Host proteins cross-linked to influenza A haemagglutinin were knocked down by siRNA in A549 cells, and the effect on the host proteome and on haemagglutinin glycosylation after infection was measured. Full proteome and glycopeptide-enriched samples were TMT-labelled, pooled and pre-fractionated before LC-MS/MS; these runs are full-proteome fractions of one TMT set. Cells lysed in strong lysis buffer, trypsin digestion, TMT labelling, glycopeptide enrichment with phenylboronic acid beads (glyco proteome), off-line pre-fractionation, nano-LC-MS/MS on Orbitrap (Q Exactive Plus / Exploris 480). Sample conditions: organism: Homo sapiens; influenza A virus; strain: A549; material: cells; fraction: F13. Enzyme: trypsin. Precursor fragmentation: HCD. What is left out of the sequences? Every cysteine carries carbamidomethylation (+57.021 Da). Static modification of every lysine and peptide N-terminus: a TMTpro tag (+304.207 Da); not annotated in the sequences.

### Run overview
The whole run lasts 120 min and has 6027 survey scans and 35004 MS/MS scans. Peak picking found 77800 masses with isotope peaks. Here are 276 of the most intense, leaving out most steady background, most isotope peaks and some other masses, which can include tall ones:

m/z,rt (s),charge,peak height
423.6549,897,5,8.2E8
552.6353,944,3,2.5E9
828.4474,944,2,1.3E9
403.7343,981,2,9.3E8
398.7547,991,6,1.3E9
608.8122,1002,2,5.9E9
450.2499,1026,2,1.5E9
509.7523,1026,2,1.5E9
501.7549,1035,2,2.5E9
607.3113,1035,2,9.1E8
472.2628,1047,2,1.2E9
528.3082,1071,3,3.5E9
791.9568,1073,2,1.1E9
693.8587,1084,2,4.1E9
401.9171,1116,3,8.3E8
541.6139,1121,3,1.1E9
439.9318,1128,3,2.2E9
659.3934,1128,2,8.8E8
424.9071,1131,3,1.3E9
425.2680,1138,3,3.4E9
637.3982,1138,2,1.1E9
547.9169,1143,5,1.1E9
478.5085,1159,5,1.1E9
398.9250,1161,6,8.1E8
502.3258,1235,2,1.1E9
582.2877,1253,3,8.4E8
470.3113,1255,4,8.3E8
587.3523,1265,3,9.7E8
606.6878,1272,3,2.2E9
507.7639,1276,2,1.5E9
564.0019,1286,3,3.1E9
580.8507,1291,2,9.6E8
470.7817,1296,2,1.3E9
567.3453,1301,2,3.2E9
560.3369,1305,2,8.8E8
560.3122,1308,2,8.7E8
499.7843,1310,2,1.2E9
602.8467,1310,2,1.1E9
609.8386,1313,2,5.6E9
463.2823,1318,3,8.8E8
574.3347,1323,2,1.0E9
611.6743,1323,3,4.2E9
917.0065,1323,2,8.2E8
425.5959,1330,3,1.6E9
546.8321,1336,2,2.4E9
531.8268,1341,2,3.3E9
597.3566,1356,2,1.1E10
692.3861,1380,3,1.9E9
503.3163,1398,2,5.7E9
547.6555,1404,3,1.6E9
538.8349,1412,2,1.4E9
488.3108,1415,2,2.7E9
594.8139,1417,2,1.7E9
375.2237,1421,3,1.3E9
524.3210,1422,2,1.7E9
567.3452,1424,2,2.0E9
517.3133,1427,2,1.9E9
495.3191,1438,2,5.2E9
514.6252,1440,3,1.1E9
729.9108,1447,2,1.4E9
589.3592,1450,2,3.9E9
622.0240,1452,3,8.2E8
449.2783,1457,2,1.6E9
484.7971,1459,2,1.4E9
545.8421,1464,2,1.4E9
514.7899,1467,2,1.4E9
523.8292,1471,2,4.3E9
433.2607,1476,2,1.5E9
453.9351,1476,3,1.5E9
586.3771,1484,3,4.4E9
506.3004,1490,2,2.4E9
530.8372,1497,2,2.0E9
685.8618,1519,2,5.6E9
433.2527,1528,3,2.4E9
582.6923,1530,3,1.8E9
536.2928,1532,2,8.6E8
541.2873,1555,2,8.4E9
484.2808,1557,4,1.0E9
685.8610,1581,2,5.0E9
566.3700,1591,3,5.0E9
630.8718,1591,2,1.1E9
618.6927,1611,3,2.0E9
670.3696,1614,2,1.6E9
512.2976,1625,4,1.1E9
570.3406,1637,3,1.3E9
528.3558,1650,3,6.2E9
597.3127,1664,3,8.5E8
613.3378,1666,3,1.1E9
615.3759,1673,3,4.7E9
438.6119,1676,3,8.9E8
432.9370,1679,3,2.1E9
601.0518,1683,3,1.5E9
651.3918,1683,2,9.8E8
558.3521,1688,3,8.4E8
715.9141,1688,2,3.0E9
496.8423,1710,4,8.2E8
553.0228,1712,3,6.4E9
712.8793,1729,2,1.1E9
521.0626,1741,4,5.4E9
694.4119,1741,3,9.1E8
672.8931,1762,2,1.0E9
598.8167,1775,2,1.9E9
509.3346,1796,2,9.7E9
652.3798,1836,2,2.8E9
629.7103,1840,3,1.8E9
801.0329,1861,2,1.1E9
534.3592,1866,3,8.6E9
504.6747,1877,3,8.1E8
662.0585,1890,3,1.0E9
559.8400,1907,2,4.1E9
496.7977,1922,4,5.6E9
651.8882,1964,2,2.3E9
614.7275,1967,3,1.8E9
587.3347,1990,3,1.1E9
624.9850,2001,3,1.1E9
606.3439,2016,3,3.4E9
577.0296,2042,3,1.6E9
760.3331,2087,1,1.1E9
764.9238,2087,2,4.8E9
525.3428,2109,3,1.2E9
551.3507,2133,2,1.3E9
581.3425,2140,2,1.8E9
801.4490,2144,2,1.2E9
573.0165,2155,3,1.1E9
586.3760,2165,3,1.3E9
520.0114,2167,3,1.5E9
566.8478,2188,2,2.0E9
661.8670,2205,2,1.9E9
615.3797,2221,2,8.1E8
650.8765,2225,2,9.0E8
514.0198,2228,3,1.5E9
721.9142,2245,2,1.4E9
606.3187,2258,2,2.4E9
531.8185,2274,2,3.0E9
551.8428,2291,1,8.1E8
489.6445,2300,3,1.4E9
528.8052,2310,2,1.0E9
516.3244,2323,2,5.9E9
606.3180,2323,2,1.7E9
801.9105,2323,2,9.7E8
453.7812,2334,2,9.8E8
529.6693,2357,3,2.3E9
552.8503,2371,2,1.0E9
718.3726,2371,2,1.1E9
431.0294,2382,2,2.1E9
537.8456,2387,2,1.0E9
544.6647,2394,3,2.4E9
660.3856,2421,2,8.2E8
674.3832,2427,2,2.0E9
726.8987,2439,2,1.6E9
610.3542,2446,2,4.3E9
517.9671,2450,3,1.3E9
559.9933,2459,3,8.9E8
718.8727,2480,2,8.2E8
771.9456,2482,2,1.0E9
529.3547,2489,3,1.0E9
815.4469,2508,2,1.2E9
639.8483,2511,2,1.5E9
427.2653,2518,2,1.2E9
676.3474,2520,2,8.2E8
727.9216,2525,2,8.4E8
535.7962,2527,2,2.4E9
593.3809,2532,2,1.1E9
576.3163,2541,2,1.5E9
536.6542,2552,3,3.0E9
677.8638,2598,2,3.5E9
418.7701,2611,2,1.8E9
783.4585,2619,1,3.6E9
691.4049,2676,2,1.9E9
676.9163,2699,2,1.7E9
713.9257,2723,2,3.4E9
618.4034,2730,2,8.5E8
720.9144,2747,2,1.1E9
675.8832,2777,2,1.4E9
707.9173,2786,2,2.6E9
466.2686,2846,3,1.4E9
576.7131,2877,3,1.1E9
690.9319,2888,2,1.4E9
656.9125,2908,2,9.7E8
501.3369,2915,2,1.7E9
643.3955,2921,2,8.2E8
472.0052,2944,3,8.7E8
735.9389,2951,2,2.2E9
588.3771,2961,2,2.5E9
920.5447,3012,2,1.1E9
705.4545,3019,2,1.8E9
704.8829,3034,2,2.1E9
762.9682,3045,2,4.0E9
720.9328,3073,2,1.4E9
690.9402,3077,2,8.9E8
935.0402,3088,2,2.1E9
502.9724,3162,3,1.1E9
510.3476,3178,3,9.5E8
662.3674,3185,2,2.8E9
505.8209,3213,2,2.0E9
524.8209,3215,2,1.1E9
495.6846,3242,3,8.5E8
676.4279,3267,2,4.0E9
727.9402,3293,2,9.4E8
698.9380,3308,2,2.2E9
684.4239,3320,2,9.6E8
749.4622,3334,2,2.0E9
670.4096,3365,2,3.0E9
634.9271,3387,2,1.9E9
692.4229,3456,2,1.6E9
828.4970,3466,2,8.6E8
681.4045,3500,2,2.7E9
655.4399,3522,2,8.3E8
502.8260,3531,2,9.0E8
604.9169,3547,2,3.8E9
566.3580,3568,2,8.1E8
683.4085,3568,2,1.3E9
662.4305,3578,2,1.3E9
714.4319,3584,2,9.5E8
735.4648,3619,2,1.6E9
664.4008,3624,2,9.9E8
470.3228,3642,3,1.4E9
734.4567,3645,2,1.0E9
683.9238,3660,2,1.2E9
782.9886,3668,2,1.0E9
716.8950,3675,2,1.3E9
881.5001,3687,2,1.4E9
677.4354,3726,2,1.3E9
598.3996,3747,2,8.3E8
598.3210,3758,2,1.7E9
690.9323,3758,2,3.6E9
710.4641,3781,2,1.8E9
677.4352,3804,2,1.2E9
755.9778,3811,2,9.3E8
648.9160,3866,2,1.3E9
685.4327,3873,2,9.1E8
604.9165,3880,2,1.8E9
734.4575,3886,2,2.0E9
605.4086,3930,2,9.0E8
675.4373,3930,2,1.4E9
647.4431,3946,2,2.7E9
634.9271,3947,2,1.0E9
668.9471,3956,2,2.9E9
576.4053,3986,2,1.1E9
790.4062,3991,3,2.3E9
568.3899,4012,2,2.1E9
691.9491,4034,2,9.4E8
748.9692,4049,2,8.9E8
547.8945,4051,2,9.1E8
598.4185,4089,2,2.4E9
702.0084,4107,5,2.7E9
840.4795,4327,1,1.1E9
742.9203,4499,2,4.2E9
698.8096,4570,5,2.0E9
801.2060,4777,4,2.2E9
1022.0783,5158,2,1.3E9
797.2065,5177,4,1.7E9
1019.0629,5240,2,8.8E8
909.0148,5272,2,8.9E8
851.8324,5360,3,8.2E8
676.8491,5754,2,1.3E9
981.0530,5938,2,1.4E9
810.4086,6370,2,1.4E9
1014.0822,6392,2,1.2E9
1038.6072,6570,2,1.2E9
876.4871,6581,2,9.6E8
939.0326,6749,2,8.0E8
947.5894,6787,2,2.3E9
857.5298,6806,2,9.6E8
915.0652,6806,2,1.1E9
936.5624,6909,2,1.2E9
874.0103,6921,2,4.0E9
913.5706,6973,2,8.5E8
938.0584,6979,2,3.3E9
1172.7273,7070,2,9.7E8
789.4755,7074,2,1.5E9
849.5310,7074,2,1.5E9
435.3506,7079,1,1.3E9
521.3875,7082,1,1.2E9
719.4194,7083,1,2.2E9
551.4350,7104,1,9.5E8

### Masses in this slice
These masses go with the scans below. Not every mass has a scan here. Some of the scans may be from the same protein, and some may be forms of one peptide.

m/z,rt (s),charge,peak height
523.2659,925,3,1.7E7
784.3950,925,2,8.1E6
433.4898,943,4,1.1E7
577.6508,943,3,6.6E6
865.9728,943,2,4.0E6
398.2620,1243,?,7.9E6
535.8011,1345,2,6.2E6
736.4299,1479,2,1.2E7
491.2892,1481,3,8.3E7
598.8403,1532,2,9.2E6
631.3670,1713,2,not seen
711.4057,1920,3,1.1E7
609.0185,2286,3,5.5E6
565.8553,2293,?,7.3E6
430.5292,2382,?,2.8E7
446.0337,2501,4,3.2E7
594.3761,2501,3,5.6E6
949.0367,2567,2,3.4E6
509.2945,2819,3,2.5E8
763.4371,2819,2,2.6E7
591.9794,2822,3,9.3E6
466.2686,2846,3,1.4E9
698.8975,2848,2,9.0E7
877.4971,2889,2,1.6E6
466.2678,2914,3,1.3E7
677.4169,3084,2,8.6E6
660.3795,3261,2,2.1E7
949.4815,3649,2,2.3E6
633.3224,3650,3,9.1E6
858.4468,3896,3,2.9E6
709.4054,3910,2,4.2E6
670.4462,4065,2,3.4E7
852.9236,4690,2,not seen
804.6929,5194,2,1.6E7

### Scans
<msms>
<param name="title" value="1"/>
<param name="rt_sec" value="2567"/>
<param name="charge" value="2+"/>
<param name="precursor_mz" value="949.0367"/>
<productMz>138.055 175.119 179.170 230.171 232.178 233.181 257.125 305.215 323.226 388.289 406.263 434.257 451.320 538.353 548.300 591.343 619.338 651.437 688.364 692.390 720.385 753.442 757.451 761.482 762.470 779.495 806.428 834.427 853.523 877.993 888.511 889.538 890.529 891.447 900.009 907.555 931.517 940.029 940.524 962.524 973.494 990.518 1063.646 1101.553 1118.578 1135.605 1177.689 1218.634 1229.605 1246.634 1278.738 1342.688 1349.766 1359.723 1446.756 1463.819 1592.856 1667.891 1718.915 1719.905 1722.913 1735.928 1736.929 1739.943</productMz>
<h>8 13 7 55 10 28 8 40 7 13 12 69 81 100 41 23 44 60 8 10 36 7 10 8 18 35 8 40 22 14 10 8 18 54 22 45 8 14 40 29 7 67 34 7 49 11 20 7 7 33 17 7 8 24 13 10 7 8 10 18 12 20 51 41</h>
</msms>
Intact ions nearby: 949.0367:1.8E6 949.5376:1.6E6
Fragment ions: int(QQ) 257.125, cleaved tag 305.215, a1 406.263, b1 434.257, y1 451.320, y2 538.353, b2 548.300, a3 591.343, b3 619.338, y3 651.437, a4 692.390, b4 720.385, y4-18 761.482, y4-17 762.470, y4 779.495, a5 806.428, b5 834.427, y5-18 889.538, y5-17 890.529, b6 891.447, y5 907.555, prec-18^2+ 940.029, prec-17^2+ 940.524, a7 962.524, b7-17 973.494, b7 990.518, y7 1063.646, b8-17 1101.553, b8 1118.578, y8 1177.689, a9 1218.634, b9-17 1229.605, b9 1246.634, y9 1278.738, b10-17 1342.688, y10 1349.766, b10 1359.723, b11 1446.756, y11 1463.819
Proposed sequence: ENATNGVQQLSK, probability 99%
Source protein: Chromodomain-helicase-DNA-binding protein 7 (CHD7, Q9P2D1)

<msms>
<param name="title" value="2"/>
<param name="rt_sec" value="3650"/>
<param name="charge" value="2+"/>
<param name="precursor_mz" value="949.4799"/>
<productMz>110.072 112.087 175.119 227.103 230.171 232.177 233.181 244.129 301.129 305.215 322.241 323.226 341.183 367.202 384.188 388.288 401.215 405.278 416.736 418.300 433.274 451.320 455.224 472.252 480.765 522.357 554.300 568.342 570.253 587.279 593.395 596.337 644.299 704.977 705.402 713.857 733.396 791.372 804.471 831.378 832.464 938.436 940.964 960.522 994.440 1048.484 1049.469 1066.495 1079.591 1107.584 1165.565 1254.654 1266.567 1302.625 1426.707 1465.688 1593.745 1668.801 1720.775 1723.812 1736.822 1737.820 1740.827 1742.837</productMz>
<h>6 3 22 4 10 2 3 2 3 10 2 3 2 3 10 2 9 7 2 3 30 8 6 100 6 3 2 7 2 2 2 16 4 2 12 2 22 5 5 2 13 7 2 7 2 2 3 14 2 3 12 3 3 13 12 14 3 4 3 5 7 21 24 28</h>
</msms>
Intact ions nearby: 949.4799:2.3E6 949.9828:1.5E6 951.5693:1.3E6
Fragment ions: imm(H) 110.072, imm(R-17) 112.087, y1 175.119, int(PE) 227.103, int(YH) 301.129, cleaved tag 305.215, y3-17 384.188, y3 401.215, a1 405.278, b1 433.274, y4-17 455.224, y4 472.252, b6^2+ 554.300, a2 568.342, y5-17 570.253, y5 587.279, b2 596.337, y6 644.299, a3 705.402, b9^2+ 713.857, b3 733.396, y7 791.372, a4 804.471, b4 832.464, y8 938.436, prec-17^2+ 940.964, b5 960.522, y9-18 1048.484, y9-17 1049.469, y9 1066.495, a6 1079.591, b6 1107.584, y10 1165.565, b7 1254.654, y11 1302.625, b9 1426.707, y12 1465.688
Proposed sequence: QYHVQFFGDAPER, probability 99%
Source protein: Histone-lysine N-methyltransferase NSD2 (NSD2, O96028)

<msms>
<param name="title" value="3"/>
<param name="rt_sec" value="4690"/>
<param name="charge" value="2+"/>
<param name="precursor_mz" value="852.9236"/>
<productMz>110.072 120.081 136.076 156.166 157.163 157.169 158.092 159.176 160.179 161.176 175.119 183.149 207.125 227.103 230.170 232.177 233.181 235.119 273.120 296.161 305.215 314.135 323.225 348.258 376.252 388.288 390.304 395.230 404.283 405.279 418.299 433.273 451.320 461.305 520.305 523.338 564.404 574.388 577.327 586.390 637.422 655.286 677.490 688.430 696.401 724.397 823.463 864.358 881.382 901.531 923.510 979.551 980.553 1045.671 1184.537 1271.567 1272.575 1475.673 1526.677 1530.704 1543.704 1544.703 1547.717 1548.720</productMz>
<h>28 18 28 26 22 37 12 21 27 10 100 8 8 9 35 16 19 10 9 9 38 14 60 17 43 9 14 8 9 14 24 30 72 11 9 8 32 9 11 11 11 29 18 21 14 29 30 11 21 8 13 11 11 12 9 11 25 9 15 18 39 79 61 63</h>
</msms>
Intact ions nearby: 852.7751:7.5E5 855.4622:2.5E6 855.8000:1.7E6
Fragment ions: imm(F) 120.081, y1-17 158.092, y1 175.119, y2-17 273.120, cleaved tag 305.215, int(PES) 314.135, a1 405.279, b1 433.273, b2 520.305, b3 577.327, y5 655.286, a4 696.401, b4 724.397, b5 823.463, y7-17 864.358, y7 881.382, y10 1184.537, y11 1271.567, y11 isotope 1272.575
Proposed sequence: QSGFVPESMFDR at M+1, probability 99%
Source protein: Chromodomain-helicase-DNA-binding protein 7 (CHD7, Q9P2D1)

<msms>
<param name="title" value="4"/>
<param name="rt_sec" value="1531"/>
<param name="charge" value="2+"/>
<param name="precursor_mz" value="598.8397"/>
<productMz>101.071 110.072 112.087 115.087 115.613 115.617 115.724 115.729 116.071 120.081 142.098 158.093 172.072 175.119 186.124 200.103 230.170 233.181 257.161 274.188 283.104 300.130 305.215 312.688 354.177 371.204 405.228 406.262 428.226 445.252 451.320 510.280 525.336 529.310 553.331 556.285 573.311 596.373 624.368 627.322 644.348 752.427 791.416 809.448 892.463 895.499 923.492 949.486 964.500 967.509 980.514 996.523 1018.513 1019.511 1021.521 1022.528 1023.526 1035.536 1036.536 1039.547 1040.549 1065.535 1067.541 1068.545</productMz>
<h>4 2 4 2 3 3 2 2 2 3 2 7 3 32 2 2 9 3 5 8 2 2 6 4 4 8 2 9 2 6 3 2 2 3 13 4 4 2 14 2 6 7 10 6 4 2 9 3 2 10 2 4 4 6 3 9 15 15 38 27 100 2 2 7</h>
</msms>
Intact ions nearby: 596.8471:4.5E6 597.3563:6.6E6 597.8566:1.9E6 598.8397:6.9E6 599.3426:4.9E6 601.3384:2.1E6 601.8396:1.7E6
Fragment ions: imm(Q) 101.071, imm(R-17) 112.087, imm(F) 120.081, y1-17 158.093, y1 175.119, y2-17 257.161, y2 274.188, int(QGN) 300.130, cleaved tag 305.215, y3-17 371.204, b1 406.262, y4-17 428.226, y4 445.252, a2 525.336, b2 553.331, y5-17 556.285, y5 573.311, a3 596.373, b3 624.368, y6-17 627.322, y6 644.348, b4 752.427, y7 791.416, b5 809.448, a6 895.499, b6 923.492
Proposed sequence: TFAQGNVR, probability 99%
Source protein: Fatty acid 2-hydroxylase (FA2H, Q7L5A8)

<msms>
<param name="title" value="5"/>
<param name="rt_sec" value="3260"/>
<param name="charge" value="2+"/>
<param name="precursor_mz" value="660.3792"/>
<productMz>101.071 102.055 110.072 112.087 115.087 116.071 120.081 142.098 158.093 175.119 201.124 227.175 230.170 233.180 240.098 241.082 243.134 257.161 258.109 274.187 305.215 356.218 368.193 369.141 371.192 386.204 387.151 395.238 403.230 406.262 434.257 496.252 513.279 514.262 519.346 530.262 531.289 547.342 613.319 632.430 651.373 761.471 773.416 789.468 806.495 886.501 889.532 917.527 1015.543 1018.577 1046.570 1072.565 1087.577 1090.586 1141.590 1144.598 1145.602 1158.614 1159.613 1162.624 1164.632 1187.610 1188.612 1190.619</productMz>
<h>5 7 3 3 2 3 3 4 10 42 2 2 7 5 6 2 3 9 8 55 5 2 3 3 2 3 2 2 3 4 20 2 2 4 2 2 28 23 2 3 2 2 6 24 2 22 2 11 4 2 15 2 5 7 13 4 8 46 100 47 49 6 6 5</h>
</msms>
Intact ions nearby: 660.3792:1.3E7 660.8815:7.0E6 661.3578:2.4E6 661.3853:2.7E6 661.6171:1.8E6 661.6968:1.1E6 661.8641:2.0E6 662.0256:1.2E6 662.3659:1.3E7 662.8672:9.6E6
Fragment ions: imm(Q) 101.071, imm(E) 102.055, imm(R-17) 112.087, y1-17 158.093, y1 175.119, int(LL) 227.175, int(EQ-18) 240.098, int(LE) 243.134, y2-17 257.161, int(EQ) 258.109, y2 274.187, cleaved tag 305.215, int(LLE) 356.218, int(EQE-18) 369.141, int(LEQ) 371.192, y3-17 386.204, int(EQE) 387.151, y3 403.230, a1 406.262, b1 434.257, y4-18 513.279, y4-17 514.262, a2 519.346, y4 531.289, b2 547.342, a3 632.430, prec-18^2+ 651.373, a4 761.471, y6 773.416, b4 789.468, y7 886.501, a5 889.532, b5 917.527, a6 1018.577, b6 1046.570
Proposed sequence: ELLEQEVR, probability 99%
Source protein: FYVE and coiled-coil domain-containing protein 1 (FYCO1, Q9BQS8)

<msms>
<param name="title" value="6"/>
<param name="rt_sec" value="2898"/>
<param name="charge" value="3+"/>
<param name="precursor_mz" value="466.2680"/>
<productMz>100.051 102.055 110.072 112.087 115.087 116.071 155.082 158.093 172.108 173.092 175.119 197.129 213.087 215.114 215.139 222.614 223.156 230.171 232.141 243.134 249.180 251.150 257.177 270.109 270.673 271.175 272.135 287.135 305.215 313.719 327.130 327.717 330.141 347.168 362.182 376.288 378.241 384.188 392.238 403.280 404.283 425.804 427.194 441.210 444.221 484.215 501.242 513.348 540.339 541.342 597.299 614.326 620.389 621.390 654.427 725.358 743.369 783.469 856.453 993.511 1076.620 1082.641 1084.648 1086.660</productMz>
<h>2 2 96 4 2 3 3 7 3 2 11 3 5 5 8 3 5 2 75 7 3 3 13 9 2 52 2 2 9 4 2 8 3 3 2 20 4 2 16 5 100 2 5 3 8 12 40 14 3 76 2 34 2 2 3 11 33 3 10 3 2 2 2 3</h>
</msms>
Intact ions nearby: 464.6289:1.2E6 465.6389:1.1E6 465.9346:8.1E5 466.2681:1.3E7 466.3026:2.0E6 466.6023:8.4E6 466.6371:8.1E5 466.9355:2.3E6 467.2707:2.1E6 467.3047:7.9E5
Fragment ions: imm(E) 102.055, imm(H) 110.072, imm(R-17) 112.087, int(GP) 155.082, y1-17 158.093, y1 175.119, int(PD) 213.087, y2-17 215.114, int(IE-28) 215.139, y4^2+ 222.614, int(HI-28) 223.156, y2 232.141, int(IE) 243.134, int(HI) 251.150, int(GPD) 270.109, b2^2+ 271.175, cleaved tag 305.215, int(GPDG) 327.130, b3^2+ 327.717, y3-17 330.141, y3 347.168, a1 376.288, b4^2+ 392.238, b1 404.283, y4-17 427.194, y4 444.221, y5-17 484.215, y5 501.242, a2 513.348, b2 541.342, y6-17 597.299, y6 614.326, b3 654.427, y7-18 725.358, y7 743.369, b4 783.469, y8 856.453, y9 993.511
Proposed sequence: VHIEIGPDGR, probability 99%
Source protein: Heterogeneous nuclear ribonucleoprotein H (HNRNPH1, P31943) (or a close relative)

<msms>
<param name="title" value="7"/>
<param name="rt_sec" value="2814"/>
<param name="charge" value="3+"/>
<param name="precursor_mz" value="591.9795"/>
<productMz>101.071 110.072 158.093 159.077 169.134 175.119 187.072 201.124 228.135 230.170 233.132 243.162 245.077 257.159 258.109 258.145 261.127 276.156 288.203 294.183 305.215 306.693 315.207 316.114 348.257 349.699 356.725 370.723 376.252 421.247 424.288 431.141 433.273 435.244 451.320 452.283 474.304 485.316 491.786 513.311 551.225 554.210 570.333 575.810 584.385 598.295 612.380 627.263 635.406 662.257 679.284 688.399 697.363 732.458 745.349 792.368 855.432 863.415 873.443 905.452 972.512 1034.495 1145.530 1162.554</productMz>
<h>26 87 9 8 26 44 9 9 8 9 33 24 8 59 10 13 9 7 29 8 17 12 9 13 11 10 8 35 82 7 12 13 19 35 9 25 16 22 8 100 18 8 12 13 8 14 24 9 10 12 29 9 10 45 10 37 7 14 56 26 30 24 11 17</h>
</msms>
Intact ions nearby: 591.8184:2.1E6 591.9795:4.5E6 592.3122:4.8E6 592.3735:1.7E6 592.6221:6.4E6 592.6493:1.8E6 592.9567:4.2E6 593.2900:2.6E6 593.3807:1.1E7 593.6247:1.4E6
Fragment ions: imm(Q) 101.071, imm(H) 110.072, y1-17 158.093, y1 175.119, int(VQ) 228.135, b2^2+ 257.159, int(QE) 258.109, cleaved tag 305.215, b3^2+ 306.693, a1 348.257, b4^2+ 370.723, b1 376.252, b5^2+ 435.244, a2 485.316, b6^2+ 491.786, b2 513.311, y4 551.225, a3 584.385, b3 612.380, y5-17 662.257, y5 679.284, y6 792.368, y7 905.452, y8 1034.495, y9-17 1145.530, y9 1162.554
Proposed sequence: AHVQELLQCSER, probability 99%
Source protein: FYVE and coiled-coil domain-containing protein 1 (FYCO1, Q9BQS8)

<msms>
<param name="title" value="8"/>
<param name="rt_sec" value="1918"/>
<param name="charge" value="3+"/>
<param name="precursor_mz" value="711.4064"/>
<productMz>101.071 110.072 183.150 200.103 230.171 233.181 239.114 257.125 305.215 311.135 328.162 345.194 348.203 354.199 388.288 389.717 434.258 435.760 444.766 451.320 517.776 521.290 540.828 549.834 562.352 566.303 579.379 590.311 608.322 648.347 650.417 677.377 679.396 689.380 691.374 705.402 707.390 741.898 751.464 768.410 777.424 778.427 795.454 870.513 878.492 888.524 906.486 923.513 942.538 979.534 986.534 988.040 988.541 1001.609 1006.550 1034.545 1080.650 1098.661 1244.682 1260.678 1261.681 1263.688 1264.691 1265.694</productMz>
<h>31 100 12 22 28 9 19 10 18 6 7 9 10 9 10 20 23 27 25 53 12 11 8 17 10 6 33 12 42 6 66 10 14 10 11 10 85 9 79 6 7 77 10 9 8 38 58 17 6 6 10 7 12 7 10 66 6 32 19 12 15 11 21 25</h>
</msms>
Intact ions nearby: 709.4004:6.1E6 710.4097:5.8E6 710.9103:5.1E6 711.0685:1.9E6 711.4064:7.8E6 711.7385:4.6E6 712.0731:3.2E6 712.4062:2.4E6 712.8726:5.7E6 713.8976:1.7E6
Fragment ions: imm(Q) 101.071, imm(H) 110.072, int(AQ) 200.103, int(HT) 239.114, int(QQ) 257.125, cleaved tag 305.215, int(AQQ) 328.162, int(PLH) 348.203, b1 434.258, y5-18^2+ 435.760, y5^2+ 444.766, y1 451.320, b2 521.290, y7-18^2+ 540.828, y7^2+ 549.834, y2-17 562.352, y2 579.379, b3-18 590.311, b3 608.322, int(PLHTAQ) 648.347, y3 650.417, a4 679.396, b4-18 689.380, b10^2+ 691.374, prec-18^3+ 705.402, b4 707.390, b11^2+ 741.898, y4 751.464, b12-18^2+ 768.410, b12^2+ 777.424, b5 778.427, y5-18 870.513, a6 878.492, y5 888.524, b6 906.486, y6 1001.609, a7 1006.550, b7 1034.545, y7-18 1080.650, y7 1098.661, b9 1244.682
Proposed sequence: ESSVAQQPLHTAQK, probability 99%
Source protein: Glutamyl-tRNA(Gln) amidotransferase subunit B, mitochondrial (GATB, O75879)

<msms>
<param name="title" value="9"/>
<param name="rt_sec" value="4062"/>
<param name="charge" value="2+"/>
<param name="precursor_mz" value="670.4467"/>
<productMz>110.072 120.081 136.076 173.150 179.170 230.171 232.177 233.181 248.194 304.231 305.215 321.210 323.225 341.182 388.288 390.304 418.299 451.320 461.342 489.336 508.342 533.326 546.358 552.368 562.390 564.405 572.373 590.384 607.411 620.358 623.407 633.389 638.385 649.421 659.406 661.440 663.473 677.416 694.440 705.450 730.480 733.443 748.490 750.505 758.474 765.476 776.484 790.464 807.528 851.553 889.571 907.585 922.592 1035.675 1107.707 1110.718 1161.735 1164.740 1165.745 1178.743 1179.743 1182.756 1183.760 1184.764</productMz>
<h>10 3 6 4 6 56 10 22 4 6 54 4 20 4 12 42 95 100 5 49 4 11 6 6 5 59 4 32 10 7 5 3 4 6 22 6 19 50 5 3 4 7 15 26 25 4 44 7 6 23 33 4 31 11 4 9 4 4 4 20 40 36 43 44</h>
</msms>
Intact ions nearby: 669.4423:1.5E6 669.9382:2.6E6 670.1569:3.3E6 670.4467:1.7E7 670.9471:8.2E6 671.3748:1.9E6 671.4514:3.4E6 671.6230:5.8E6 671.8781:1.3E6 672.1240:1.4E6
Fragment ions: cleaved tag 305.215, a1 390.304, b1 418.299, y1 451.320, a2 461.342, b2 489.336, a3 562.390, y2 564.405, b3-18 572.373, b3 590.384, a4 649.421, b4-18 659.406, prec-18^2+ 661.440, y3 663.473, b4 677.416, a5 748.490, y4 750.505, b5-18 758.474, b5 776.484, y5 851.553, b6 889.571, y6 922.592
Proposed sequence: LATSVLK, probability 99%
Source protein: RNA polymerase-associated protein CTR9 homolog (CTR9, Q6PD62)

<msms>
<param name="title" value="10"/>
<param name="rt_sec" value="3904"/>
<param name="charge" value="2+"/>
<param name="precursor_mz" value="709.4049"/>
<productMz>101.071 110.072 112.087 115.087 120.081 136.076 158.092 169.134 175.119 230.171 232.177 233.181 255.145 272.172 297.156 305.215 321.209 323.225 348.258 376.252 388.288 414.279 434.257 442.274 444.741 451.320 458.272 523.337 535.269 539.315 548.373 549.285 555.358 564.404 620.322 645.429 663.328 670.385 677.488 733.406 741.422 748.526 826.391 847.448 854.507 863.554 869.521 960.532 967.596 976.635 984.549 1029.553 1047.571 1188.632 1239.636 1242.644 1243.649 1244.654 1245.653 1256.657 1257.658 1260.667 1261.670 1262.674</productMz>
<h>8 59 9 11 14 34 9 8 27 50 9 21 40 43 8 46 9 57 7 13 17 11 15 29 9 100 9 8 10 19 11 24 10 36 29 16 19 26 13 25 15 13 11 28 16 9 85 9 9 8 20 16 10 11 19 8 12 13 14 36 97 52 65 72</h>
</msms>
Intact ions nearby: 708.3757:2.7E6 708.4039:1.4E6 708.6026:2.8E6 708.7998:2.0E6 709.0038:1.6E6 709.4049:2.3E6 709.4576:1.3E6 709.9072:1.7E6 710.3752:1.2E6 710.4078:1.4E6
Fragment ions: imm(R-17) 112.087, y1-17 158.092, y1 175.119, y2-17 255.145, y2 272.172, cleaved tag 305.215, b1 434.257, y4 458.272, b2 549.285, b3 620.322, b4 733.406, b5 847.448, y8 869.521, b6 960.532, y9 984.549, b7-18 1029.553, b7 1047.571
Proposed sequence: EDALNLSVPR, probability 99%
Source protein: Chromodomain-helicase-DNA-binding protein 7 (CHD7, Q9P2D1)

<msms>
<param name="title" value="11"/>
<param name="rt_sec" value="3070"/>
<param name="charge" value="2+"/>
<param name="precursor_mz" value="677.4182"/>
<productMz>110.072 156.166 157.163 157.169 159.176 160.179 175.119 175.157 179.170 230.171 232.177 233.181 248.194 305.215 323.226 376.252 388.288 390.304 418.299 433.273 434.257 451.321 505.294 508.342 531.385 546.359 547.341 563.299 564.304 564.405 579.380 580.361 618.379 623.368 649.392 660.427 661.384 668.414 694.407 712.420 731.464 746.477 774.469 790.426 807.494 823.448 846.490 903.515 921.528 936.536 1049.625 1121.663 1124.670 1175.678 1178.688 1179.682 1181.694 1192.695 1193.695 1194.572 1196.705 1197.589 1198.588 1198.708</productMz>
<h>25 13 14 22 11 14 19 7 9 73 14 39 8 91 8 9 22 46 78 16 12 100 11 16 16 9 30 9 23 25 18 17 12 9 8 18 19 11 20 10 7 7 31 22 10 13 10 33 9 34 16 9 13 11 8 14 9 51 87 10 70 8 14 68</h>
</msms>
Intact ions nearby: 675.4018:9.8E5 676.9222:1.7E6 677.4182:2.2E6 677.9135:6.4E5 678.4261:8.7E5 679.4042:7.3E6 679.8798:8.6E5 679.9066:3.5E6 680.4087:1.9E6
Fragment ions: cleaved tag 305.215, b2 433.273, y1 451.321, b3 546.359, y2 580.361, b4 661.384, prec-18^2+ 668.414, a5 746.477, b5 774.469, b6 903.515
Proposed sequence: GALDLEK, probability 40% / AGLEDLK, probability 20% / AAVDLEK, probability 10%

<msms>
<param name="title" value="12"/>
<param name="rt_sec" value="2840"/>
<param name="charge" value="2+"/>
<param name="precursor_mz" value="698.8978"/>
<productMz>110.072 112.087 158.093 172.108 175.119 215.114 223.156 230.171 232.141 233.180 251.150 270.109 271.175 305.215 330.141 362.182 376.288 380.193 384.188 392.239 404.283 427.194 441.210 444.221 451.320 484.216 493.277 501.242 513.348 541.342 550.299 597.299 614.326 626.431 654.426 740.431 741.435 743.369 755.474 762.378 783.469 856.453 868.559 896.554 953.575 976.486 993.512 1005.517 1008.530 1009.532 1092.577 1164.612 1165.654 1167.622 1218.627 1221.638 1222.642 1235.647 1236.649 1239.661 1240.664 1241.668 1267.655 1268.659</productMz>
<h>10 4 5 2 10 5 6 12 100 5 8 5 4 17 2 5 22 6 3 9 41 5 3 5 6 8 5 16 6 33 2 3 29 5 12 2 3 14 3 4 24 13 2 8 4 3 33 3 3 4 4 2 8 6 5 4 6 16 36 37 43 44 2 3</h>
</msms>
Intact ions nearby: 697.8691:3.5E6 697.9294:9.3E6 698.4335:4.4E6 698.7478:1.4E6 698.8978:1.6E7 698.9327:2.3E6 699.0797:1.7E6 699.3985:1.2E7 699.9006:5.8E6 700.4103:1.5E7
The same neutral mass as scan 6, in a different charge state. Recurring here: that scan's y1, y2, y4, y5, y6, y7, y8 and y9.
Fragment ions: imm(H) 110.072, imm(R-17) 112.087, y1-17 158.093, y1 175.119, y2-17 215.114, int(HI-28) 223.156, y2 232.141, int(HI) 251.150, int(GPD) 270.109, cleaved tag 305.215, y3-17 330.141, int(HIE-18) 362.182, a1 376.288, int(HIE) 380.193, b1 404.283, y4-17 427.194, y4 444.221, y5-17 484.216, int(HIEI) 493.277, y5 501.242, a2 513.348, b2 541.342, y6-17 597.299, y6 614.326, a3 626.431, b3 654.426, y7 743.369, a4 755.474, b4 783.469, y8 856.453, a5 868.559, b5 896.554, b6 953.575, y9-17 976.486, y9 993.512, b8 1165.654
Proposed sequence: VHIEIGPDGR, probability 99%
Source protein: Heterogeneous nuclear ribonucleoprotein H (HNRNPH1, P31943) (or a close relative)

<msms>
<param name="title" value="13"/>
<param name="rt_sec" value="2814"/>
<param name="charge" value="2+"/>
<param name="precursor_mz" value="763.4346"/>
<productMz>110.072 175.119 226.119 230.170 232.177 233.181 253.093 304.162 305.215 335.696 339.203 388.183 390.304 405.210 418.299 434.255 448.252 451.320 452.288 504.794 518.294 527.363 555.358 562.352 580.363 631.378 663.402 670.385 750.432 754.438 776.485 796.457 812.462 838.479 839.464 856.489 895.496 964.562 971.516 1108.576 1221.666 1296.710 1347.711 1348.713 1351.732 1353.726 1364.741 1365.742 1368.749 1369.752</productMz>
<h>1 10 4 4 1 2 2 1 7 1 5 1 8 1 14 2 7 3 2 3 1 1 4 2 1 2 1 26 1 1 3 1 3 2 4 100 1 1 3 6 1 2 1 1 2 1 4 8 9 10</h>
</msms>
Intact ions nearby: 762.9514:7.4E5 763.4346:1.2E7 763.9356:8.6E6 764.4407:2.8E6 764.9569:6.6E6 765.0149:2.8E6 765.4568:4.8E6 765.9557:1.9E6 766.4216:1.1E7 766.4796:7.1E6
Fragment ions: imm(H) 110.072, y1 175.119, int(PQ) 226.119, int(HD) 253.093, y2 304.162, cleaved tag 305.215, int(PQL) 339.203, y3-17 388.183, a1 390.304, y3 405.210, b1 418.299, b5^2+ 448.252, int(PQLL) 452.288, b6^2+ 504.794, y4 518.294, a2 527.363, b2 555.358, y5 631.378, b3 670.385, prec-18^2+ 754.438, y7-18 838.479, y7-17 839.464, y7 856.489, b5 895.496, y8 971.516, y9 1108.576
Proposed sequence: IHDPQLLTER, probability 99%
Source protein: Aspartate--tRNA ligase, cytoplasmic (DARS1, P14868)

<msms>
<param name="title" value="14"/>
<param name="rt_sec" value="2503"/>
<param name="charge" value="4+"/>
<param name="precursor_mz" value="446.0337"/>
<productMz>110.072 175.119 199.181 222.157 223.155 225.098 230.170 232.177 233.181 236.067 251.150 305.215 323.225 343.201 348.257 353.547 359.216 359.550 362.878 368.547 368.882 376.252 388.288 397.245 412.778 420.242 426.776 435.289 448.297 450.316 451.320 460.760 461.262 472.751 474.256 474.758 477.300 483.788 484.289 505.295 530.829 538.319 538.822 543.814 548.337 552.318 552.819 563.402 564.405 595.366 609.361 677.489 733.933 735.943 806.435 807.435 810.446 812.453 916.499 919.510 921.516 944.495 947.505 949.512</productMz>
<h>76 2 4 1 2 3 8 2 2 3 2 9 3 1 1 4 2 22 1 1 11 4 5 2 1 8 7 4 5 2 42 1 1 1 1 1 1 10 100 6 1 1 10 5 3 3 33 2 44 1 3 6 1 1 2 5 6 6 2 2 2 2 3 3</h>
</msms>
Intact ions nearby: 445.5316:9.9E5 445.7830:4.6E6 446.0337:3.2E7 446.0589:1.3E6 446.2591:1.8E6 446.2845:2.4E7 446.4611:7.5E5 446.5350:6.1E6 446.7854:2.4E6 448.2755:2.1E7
Fragment ions: imm(H) 110.072, int(HL-28) 223.155, int(HL) 251.150, cleaved tag 305.215, b4^3+ 368.882, b1 420.242, b2^2+ 426.776, y1 451.320, b3^2+ 484.289, b4-18^2+ 543.814, int(KD) 548.337, b4^2+ 552.819, y2 564.405, b5^2+ 609.361, y3 677.489
Proposed sequence: DKDHLLK, probability 99%
Source protein: Histone-lysine N-methyltransferase NSD2 (NSD2, O96028)

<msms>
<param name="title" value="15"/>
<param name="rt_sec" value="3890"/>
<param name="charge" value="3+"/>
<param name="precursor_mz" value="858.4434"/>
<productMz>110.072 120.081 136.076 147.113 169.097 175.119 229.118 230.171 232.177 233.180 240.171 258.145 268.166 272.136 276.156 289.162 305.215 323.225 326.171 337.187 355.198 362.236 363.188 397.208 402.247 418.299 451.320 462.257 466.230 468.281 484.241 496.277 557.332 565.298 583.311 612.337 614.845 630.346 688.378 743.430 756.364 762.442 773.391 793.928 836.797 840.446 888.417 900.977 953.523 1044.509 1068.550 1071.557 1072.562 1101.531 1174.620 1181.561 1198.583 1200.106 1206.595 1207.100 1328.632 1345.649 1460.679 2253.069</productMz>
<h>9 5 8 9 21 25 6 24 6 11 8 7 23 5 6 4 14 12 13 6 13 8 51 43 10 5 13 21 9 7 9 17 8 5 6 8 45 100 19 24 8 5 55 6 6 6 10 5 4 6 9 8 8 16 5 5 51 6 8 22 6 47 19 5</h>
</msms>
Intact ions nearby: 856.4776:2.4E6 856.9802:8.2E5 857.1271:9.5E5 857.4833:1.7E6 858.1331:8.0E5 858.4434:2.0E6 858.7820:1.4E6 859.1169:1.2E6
Fragment ions: imm(F) 120.081, y1 175.119, y2-17 272.136, y2 289.162, cleaved tag 305.215, b1 362.236, y3 402.247, b5^2+ 557.332, b6^2+ 614.845, b7^2+ 688.378, y6-17 756.364, y6 773.391, b10^2+ 793.928, y7 888.417, b12^2+ 900.977, y9 1044.509, y10 1101.531, y11-17 1181.561, y11 1198.583, b17^2+ 1200.106, y12-17 1328.632, y12 1345.649, y13 1460.679
Proposed sequence: GFGKDDFPGGVDNQELNR, probability 90%
Source protein: Chromodomain-helicase-DNA-binding protein 7 (CHD7, Q9P2D1)

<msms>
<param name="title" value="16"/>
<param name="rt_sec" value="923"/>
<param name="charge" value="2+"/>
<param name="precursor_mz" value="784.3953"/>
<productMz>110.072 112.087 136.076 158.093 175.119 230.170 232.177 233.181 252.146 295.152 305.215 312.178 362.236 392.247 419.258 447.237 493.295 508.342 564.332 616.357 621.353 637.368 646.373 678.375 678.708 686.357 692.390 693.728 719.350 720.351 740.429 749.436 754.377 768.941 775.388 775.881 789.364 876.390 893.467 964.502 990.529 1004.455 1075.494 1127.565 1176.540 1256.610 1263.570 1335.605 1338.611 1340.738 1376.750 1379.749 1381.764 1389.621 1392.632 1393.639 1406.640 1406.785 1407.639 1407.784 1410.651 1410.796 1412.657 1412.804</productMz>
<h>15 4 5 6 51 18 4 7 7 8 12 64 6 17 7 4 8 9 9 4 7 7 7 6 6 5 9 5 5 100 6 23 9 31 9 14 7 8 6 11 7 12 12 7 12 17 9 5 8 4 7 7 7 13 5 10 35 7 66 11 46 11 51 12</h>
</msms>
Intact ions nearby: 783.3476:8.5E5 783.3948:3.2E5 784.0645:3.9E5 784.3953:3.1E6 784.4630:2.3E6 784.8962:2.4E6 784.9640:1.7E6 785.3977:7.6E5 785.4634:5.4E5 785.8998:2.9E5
Fragment ions: imm(H) 110.072, imm(R-17) 112.087, imm(Y) 136.076, y1-17 158.093, y1 175.119, y2-17 295.152, cleaved tag 305.215, y2 312.178, b1 392.247, b2 493.295, b3 564.332, b4 621.353, b5 692.390, prec-18^2+ 775.388, prec-17^2+ 775.881, y7 789.364, y8 876.390, b8 893.467, b9 964.502, y10 1004.455, y11 1075.494, b10 1127.565, y12 1176.540, b11 1256.610
Proposed sequence: STAGASGGAYEHR, probability 99%
Source protein: Heterogeneous nuclear ribonucleoprotein H (HNRNPH1, P31943)

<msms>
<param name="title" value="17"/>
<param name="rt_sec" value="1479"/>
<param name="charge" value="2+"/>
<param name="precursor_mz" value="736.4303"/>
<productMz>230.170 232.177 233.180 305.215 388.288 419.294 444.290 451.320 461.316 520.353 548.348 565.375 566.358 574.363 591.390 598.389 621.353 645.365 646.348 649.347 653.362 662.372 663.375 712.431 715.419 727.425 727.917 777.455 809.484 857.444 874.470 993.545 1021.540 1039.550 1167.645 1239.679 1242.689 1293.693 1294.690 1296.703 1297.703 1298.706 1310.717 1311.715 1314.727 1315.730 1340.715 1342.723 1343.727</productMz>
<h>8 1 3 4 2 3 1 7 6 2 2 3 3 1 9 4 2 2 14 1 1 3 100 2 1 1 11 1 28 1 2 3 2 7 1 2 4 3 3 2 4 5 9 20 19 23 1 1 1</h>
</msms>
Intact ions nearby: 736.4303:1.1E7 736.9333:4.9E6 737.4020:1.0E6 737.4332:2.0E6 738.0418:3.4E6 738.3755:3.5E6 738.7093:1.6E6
Fragment ions: cleaved tag 305.215, y1 451.320, b1 461.316, a2 520.353, b2 548.348, y2 598.389, b3-18 645.365, b3-17 646.348, b3 663.375, y3 712.431, prec-18^2+ 727.425, prec-17^2+ 727.917, y4 809.484, b5-17 857.444, b5 874.470, a6 993.545, b6 1021.540
Proposed sequence: RSDPNFK, probability 99%
Source protein: Mitochondrial import receptor subunit TOM20 homolog (TOMM20, Q15388)

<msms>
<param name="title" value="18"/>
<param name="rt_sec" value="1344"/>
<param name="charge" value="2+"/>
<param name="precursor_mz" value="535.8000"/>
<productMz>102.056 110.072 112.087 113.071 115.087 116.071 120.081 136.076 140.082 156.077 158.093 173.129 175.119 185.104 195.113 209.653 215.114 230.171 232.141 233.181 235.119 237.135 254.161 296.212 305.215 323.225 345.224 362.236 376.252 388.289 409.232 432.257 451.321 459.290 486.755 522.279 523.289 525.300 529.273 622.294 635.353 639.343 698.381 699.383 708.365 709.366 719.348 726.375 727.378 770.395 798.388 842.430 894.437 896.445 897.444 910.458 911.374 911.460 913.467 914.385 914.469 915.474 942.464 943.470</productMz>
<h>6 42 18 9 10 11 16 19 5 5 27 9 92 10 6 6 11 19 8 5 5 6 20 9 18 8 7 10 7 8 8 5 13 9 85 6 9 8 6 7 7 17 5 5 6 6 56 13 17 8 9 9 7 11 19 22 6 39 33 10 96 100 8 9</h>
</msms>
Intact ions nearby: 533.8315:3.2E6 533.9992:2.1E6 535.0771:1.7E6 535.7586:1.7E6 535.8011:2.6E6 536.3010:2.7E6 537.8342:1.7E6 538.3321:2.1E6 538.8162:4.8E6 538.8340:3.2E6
Fragment ions: imm(R-17) 112.087, imm(Y) 136.076, y1-17 158.093, y1 175.119, y2-17 215.114, y2 232.141, cleaved tag 305.215, y3 345.224, b1 362.236, y4 432.257, b2 525.300, y5-17 529.273, b3 639.343, a4 698.381, b4-18 708.365, y6 709.366, b4 726.375
Proposed sequence: GYNSIGR, probability 99%
Source protein: Heterogeneous nuclear ribonucleoprotein H (HNRNPH1, P31943) (or a close relative)

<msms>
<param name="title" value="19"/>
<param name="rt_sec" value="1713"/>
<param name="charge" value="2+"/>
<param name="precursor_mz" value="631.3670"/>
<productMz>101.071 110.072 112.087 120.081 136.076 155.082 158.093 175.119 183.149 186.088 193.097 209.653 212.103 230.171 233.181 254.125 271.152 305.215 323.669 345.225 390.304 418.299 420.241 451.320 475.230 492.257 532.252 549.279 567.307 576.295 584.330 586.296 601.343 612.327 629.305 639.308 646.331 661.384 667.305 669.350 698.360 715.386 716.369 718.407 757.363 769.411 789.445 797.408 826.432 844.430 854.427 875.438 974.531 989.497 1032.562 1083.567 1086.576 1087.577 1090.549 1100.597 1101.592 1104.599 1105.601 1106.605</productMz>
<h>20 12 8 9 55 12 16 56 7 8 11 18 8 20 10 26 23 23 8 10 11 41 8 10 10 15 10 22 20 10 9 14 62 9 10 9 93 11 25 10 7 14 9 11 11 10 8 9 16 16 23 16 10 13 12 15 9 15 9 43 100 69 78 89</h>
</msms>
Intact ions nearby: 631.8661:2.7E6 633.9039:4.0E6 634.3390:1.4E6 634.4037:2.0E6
Fragment ions: imm(Q) 101.071, imm(R-17) 112.087, y1-17 158.093, y1 175.119, cleaved tag 305.215, y3 345.225, a1 390.304, b1 418.299, y6 601.343, b3 661.384, y7 716.369, b4 718.407, b5 789.445, y8 844.430, b7 974.531
Proposed sequence: IQN(deam)GAQGIR, probability 75% / IQ(deam)NGAQGIR, probability 20%
Source protein: Heterogeneous nuclear ribonucleoprotein H (HNRNPH1, P31943)

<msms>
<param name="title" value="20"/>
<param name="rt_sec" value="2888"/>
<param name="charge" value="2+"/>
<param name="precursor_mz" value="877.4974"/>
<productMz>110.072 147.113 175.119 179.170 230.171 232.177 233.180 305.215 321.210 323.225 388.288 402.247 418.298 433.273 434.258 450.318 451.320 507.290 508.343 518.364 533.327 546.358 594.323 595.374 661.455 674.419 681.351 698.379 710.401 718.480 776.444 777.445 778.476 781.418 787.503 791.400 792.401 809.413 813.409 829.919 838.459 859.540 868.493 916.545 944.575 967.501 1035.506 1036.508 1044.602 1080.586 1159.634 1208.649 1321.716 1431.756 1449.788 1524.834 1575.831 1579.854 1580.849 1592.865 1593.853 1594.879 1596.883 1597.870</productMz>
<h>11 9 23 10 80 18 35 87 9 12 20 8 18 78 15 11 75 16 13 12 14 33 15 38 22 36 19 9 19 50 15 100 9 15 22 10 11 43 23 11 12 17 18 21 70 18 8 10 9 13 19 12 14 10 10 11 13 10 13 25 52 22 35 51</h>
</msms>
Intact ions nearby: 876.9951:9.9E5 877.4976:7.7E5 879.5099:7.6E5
Fragment ions: cleaved tag 305.215, b1 433.273, y1 451.320, y2 508.343, a2 518.364, b2 546.358, y3 595.374, b3 674.419, y4 710.401, b4 787.503, y5 838.459, prec-18^2+ 868.493, b5 916.545, y6 967.501, b6 1044.602, y7 1080.586, b7 1159.634, y8 1208.649
Proposed sequence: QIQLEQDSGK, probability 90%
Source protein: Glutamyl-tRNA(Gln) amidotransferase subunit B, mitochondrial (GATB, O75879)

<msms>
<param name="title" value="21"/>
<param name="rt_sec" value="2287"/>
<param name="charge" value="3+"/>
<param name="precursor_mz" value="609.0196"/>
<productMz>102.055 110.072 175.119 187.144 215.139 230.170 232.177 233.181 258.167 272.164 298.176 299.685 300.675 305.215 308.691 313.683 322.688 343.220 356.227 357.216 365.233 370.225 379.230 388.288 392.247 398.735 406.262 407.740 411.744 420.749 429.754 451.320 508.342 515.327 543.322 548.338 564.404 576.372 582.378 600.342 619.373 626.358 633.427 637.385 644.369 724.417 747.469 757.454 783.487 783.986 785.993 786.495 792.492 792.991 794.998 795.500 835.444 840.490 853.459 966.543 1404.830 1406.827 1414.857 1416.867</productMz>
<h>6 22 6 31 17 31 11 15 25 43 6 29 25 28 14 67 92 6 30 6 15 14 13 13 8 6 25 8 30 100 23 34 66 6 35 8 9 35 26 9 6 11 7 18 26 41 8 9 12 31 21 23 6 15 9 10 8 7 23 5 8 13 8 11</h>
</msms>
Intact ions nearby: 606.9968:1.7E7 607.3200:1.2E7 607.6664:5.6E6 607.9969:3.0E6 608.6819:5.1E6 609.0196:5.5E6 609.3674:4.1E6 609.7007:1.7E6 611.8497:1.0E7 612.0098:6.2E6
Fragment ions: imm(E) 102.055, imm(H) 110.072, int(TI-28) 187.144, int(TI) 215.139, b2^2+ 272.164, cleaved tag 305.215, b3-18^2+ 313.683, b3^2+ 322.688, b4-18^2+ 370.225, b4^2+ 379.230, b1 406.262, b5-18^2+ 420.749, b5^2+ 429.754, y1 451.320, y2 508.342, a2 515.327, b2 543.322, y3-18 619.373, b3-18 626.358, y3 637.385, b3 644.369, y4 724.417, b4 757.454, y5-18 835.444, b5-18 840.490, y5 853.459, y6 966.543
Proposed sequence: THTITIESEGK at M+1, probability 99%
Source protein: Chromodomain-helicase-DNA-binding protein 7 (CHD7, Q9P2D1)

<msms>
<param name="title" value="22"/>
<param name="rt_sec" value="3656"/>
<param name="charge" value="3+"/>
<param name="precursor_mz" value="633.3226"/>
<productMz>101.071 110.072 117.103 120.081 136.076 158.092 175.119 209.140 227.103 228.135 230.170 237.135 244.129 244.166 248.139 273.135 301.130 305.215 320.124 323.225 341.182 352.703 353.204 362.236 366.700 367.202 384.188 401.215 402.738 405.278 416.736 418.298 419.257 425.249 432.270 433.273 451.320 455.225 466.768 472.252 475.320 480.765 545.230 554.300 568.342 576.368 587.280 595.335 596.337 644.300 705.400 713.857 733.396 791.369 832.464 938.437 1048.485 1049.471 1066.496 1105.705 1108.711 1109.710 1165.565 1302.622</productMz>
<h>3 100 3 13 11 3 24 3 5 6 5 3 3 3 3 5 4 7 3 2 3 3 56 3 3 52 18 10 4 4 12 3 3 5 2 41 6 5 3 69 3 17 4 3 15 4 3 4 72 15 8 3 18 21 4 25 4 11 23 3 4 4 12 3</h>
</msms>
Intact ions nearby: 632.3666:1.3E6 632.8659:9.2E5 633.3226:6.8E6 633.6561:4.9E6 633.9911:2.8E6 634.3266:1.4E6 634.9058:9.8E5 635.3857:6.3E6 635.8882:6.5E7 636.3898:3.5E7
The same neutral mass as scan 2, at another charge and at about the same time. Recurring here: that scan's y4, y5, y6, y7, y8, y9, y10 and y11.
Fragment ions: imm(Q) 101.071, imm(H) 110.072, imm(F) 120.081, imm(Y) 136.076, y1-17 158.092, y1 175.119, int(HV-28) 209.140, int(PE) 227.103, int(VQ) 228.135, int(HV) 237.135, int(YH-28) 273.135, int(YH) 301.130, cleaved tag 305.215, int(FGD) 320.124, b3^2+ 367.202, y3-17 384.188, y3 401.215, a1 405.278, b4^2+ 416.736, b1 433.273, y4-17 455.225, y4 472.252, b5^2+ 480.765, b6^2+ 554.300, a2 568.342, y5 587.280, b2 596.337, y6 644.300, a3 705.400, b9^2+ 713.857, b3 733.396, y7 791.369, b4 832.464, y8 938.437, y9-18 1048.485, y9-17 1049.471, y9 1066.496, y10 1165.565, y11 1302.622
Proposed sequence: QYHVQFFGDAPER, probability 99%
Source protein: Histone-lysine N-methyltransferase NSD2 (NSD2, O96028)

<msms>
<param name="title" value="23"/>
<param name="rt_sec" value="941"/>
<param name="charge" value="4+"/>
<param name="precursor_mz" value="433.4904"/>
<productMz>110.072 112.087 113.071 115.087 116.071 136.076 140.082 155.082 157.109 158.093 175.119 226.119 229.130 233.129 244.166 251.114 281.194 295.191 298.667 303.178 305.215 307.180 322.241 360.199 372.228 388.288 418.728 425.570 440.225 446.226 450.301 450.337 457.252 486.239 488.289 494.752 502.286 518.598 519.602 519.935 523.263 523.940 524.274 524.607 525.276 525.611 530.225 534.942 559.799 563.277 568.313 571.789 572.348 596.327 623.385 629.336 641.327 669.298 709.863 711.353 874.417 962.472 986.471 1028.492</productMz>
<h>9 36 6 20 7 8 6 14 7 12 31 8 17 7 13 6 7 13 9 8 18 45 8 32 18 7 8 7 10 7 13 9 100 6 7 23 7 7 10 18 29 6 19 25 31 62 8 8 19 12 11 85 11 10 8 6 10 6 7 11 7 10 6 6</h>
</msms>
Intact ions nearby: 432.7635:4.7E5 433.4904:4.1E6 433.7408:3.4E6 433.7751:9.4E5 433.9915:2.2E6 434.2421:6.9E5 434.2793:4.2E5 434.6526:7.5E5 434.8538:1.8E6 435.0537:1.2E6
Fragment ions: imm(R-17) 112.087, imm(Y) 136.076, int(PG) 155.082, y1-18 157.109, y1-17 158.093, y1 175.119, int(PGA) 226.119, y5^2+ 229.130, b2^2+ 295.191, y6-17^2+ 298.667, y3 303.178, cleaved tag 305.215, y6^2+ 307.180, y4 360.199, b4^2+ 372.228, b8^3+ 425.570, y5-17 440.225, y8^2+ 446.226, y5 457.252, y9-17^2+ 486.239, y9^2+ 494.752, b6^2+ 502.286, y10^2+ 523.263, int(PGPYD) 530.225, b7^2+ 559.799, y11-17^2+ 563.277, y11^2+ 571.789, b2-17 572.348, y6-17 596.327, b8-17^2+ 629.336, y12-17^2+ 641.327, y7-17 711.353, y8-17 874.417, y10-17 1028.492
Proposed sequence: QRPGPYDRPGAGR, probability 99%
Source protein: Heterogeneous nuclear ribonucleoprotein H (HNRNPH1, P31943) (or a close relative)

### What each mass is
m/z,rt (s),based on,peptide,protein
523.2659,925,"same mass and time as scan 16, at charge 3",STAGASGGAYEHR,HNRNPH1
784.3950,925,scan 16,STAGASGGAYEHR,HNRNPH1
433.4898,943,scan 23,QRPGPYDRPGAGR,HNRNPH1 (or a close relative)
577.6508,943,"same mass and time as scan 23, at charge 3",QRPGPYDRPGAGR,HNRNPH1 (or a close relative)
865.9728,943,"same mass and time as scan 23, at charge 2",QRPGPYDRPGAGR,HNRNPH1 (or a close relative)
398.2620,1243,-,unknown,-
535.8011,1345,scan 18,GYNSIGR,HNRNPH1 (or a close relative)
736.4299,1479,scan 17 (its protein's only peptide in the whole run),RSDPNFK,TOMM20 (rests on one peptide)
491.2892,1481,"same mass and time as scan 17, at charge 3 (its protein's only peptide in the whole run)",RSDPNFK,TOMM20 (rests on one peptide)
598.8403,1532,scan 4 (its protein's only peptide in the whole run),TFAQGNVR,FA2H (rests on one peptide)
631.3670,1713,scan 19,IQN(deam)GAQGIR (site uncertain),HNRNPH1
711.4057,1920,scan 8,ESSVAQQPLHTAQK,GATB
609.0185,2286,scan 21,THTITIESEGK at M+1,CHD7
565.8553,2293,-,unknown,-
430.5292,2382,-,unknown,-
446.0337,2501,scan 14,DKDHLLK,NSD2
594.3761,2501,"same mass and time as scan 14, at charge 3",DKDHLLK,NSD2
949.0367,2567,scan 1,ENATNGVQQLSK,CHD7
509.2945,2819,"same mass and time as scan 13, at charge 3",IHDPQLLTER,DARS1
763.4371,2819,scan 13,IHDPQLLTER,DARS1
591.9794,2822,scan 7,AHVQELLQCSER,FYCO1
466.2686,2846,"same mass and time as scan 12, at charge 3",VHIEIGPDGR,HNRNPH1 (or a close relative)
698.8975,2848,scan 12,VHIEIGPDGR,HNRNPH1 (or a close relative)
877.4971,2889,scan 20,QIQLEQDSGK,GATB
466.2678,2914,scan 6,VHIEIGPDGR,HNRNPH1 (or a close relative)
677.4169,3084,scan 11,GALDLEK (only a guess),-
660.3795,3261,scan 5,ELLEQEVR,FYCO1
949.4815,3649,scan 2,QYHVQFFGDAPER,NSD2
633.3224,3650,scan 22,QYHVQFFGDAPER,NSD2
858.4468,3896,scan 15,GFGKDDFPGGVDNQELNR,CHD7
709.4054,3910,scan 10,EDALNLSVPR,CHD7
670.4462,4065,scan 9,LATSVLK,CTR9
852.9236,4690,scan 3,QSGFVPESMFDR at M+1,CHD7
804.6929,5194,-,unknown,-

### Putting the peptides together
- Scans 1, 3, 10, 15 and 21: 5 peptides of Chromodomain-helicase-DNA-binding protein 7 (CHD7, Q9P2D1). These scans cover residues 614-631, 1446-1457, 1495-1505, 2389-2398 and 2691-2702 of its 2997 residues.
- Scans 2, 14 and 22: 2 peptides of Histone-lysine N-methyltransferase NSD2 (NSD2, O96028). These scans cover residues 213-219 and 261-273 of its 1365 residues.
- Scans 5 and 7: 2 peptides of FYVE and coiled-coil domain-containing protein 1 (FYCO1, Q9BQS8). These scans cover residues 502-509 and 840-851 of its 1478 residues.
- Scans 6, 12, 16, 18, 19 and 23: 5 peptides of Heterogeneous nuclear ribonucleoprotein H (HNRNPH1, P31943). These scans cover residues 36-44, 205-224, 317-326 and 363-375 of its 449 residues. 3 of the peptides could also come from a close relative.
- Scans 8 and 20: 2 peptides of Glutamyl-tRNA(Gln) amidotransferase subunit B, mitochondrial (GATB, O75879). These scans cover residues 42-55 and 187-196 of its 557 residues.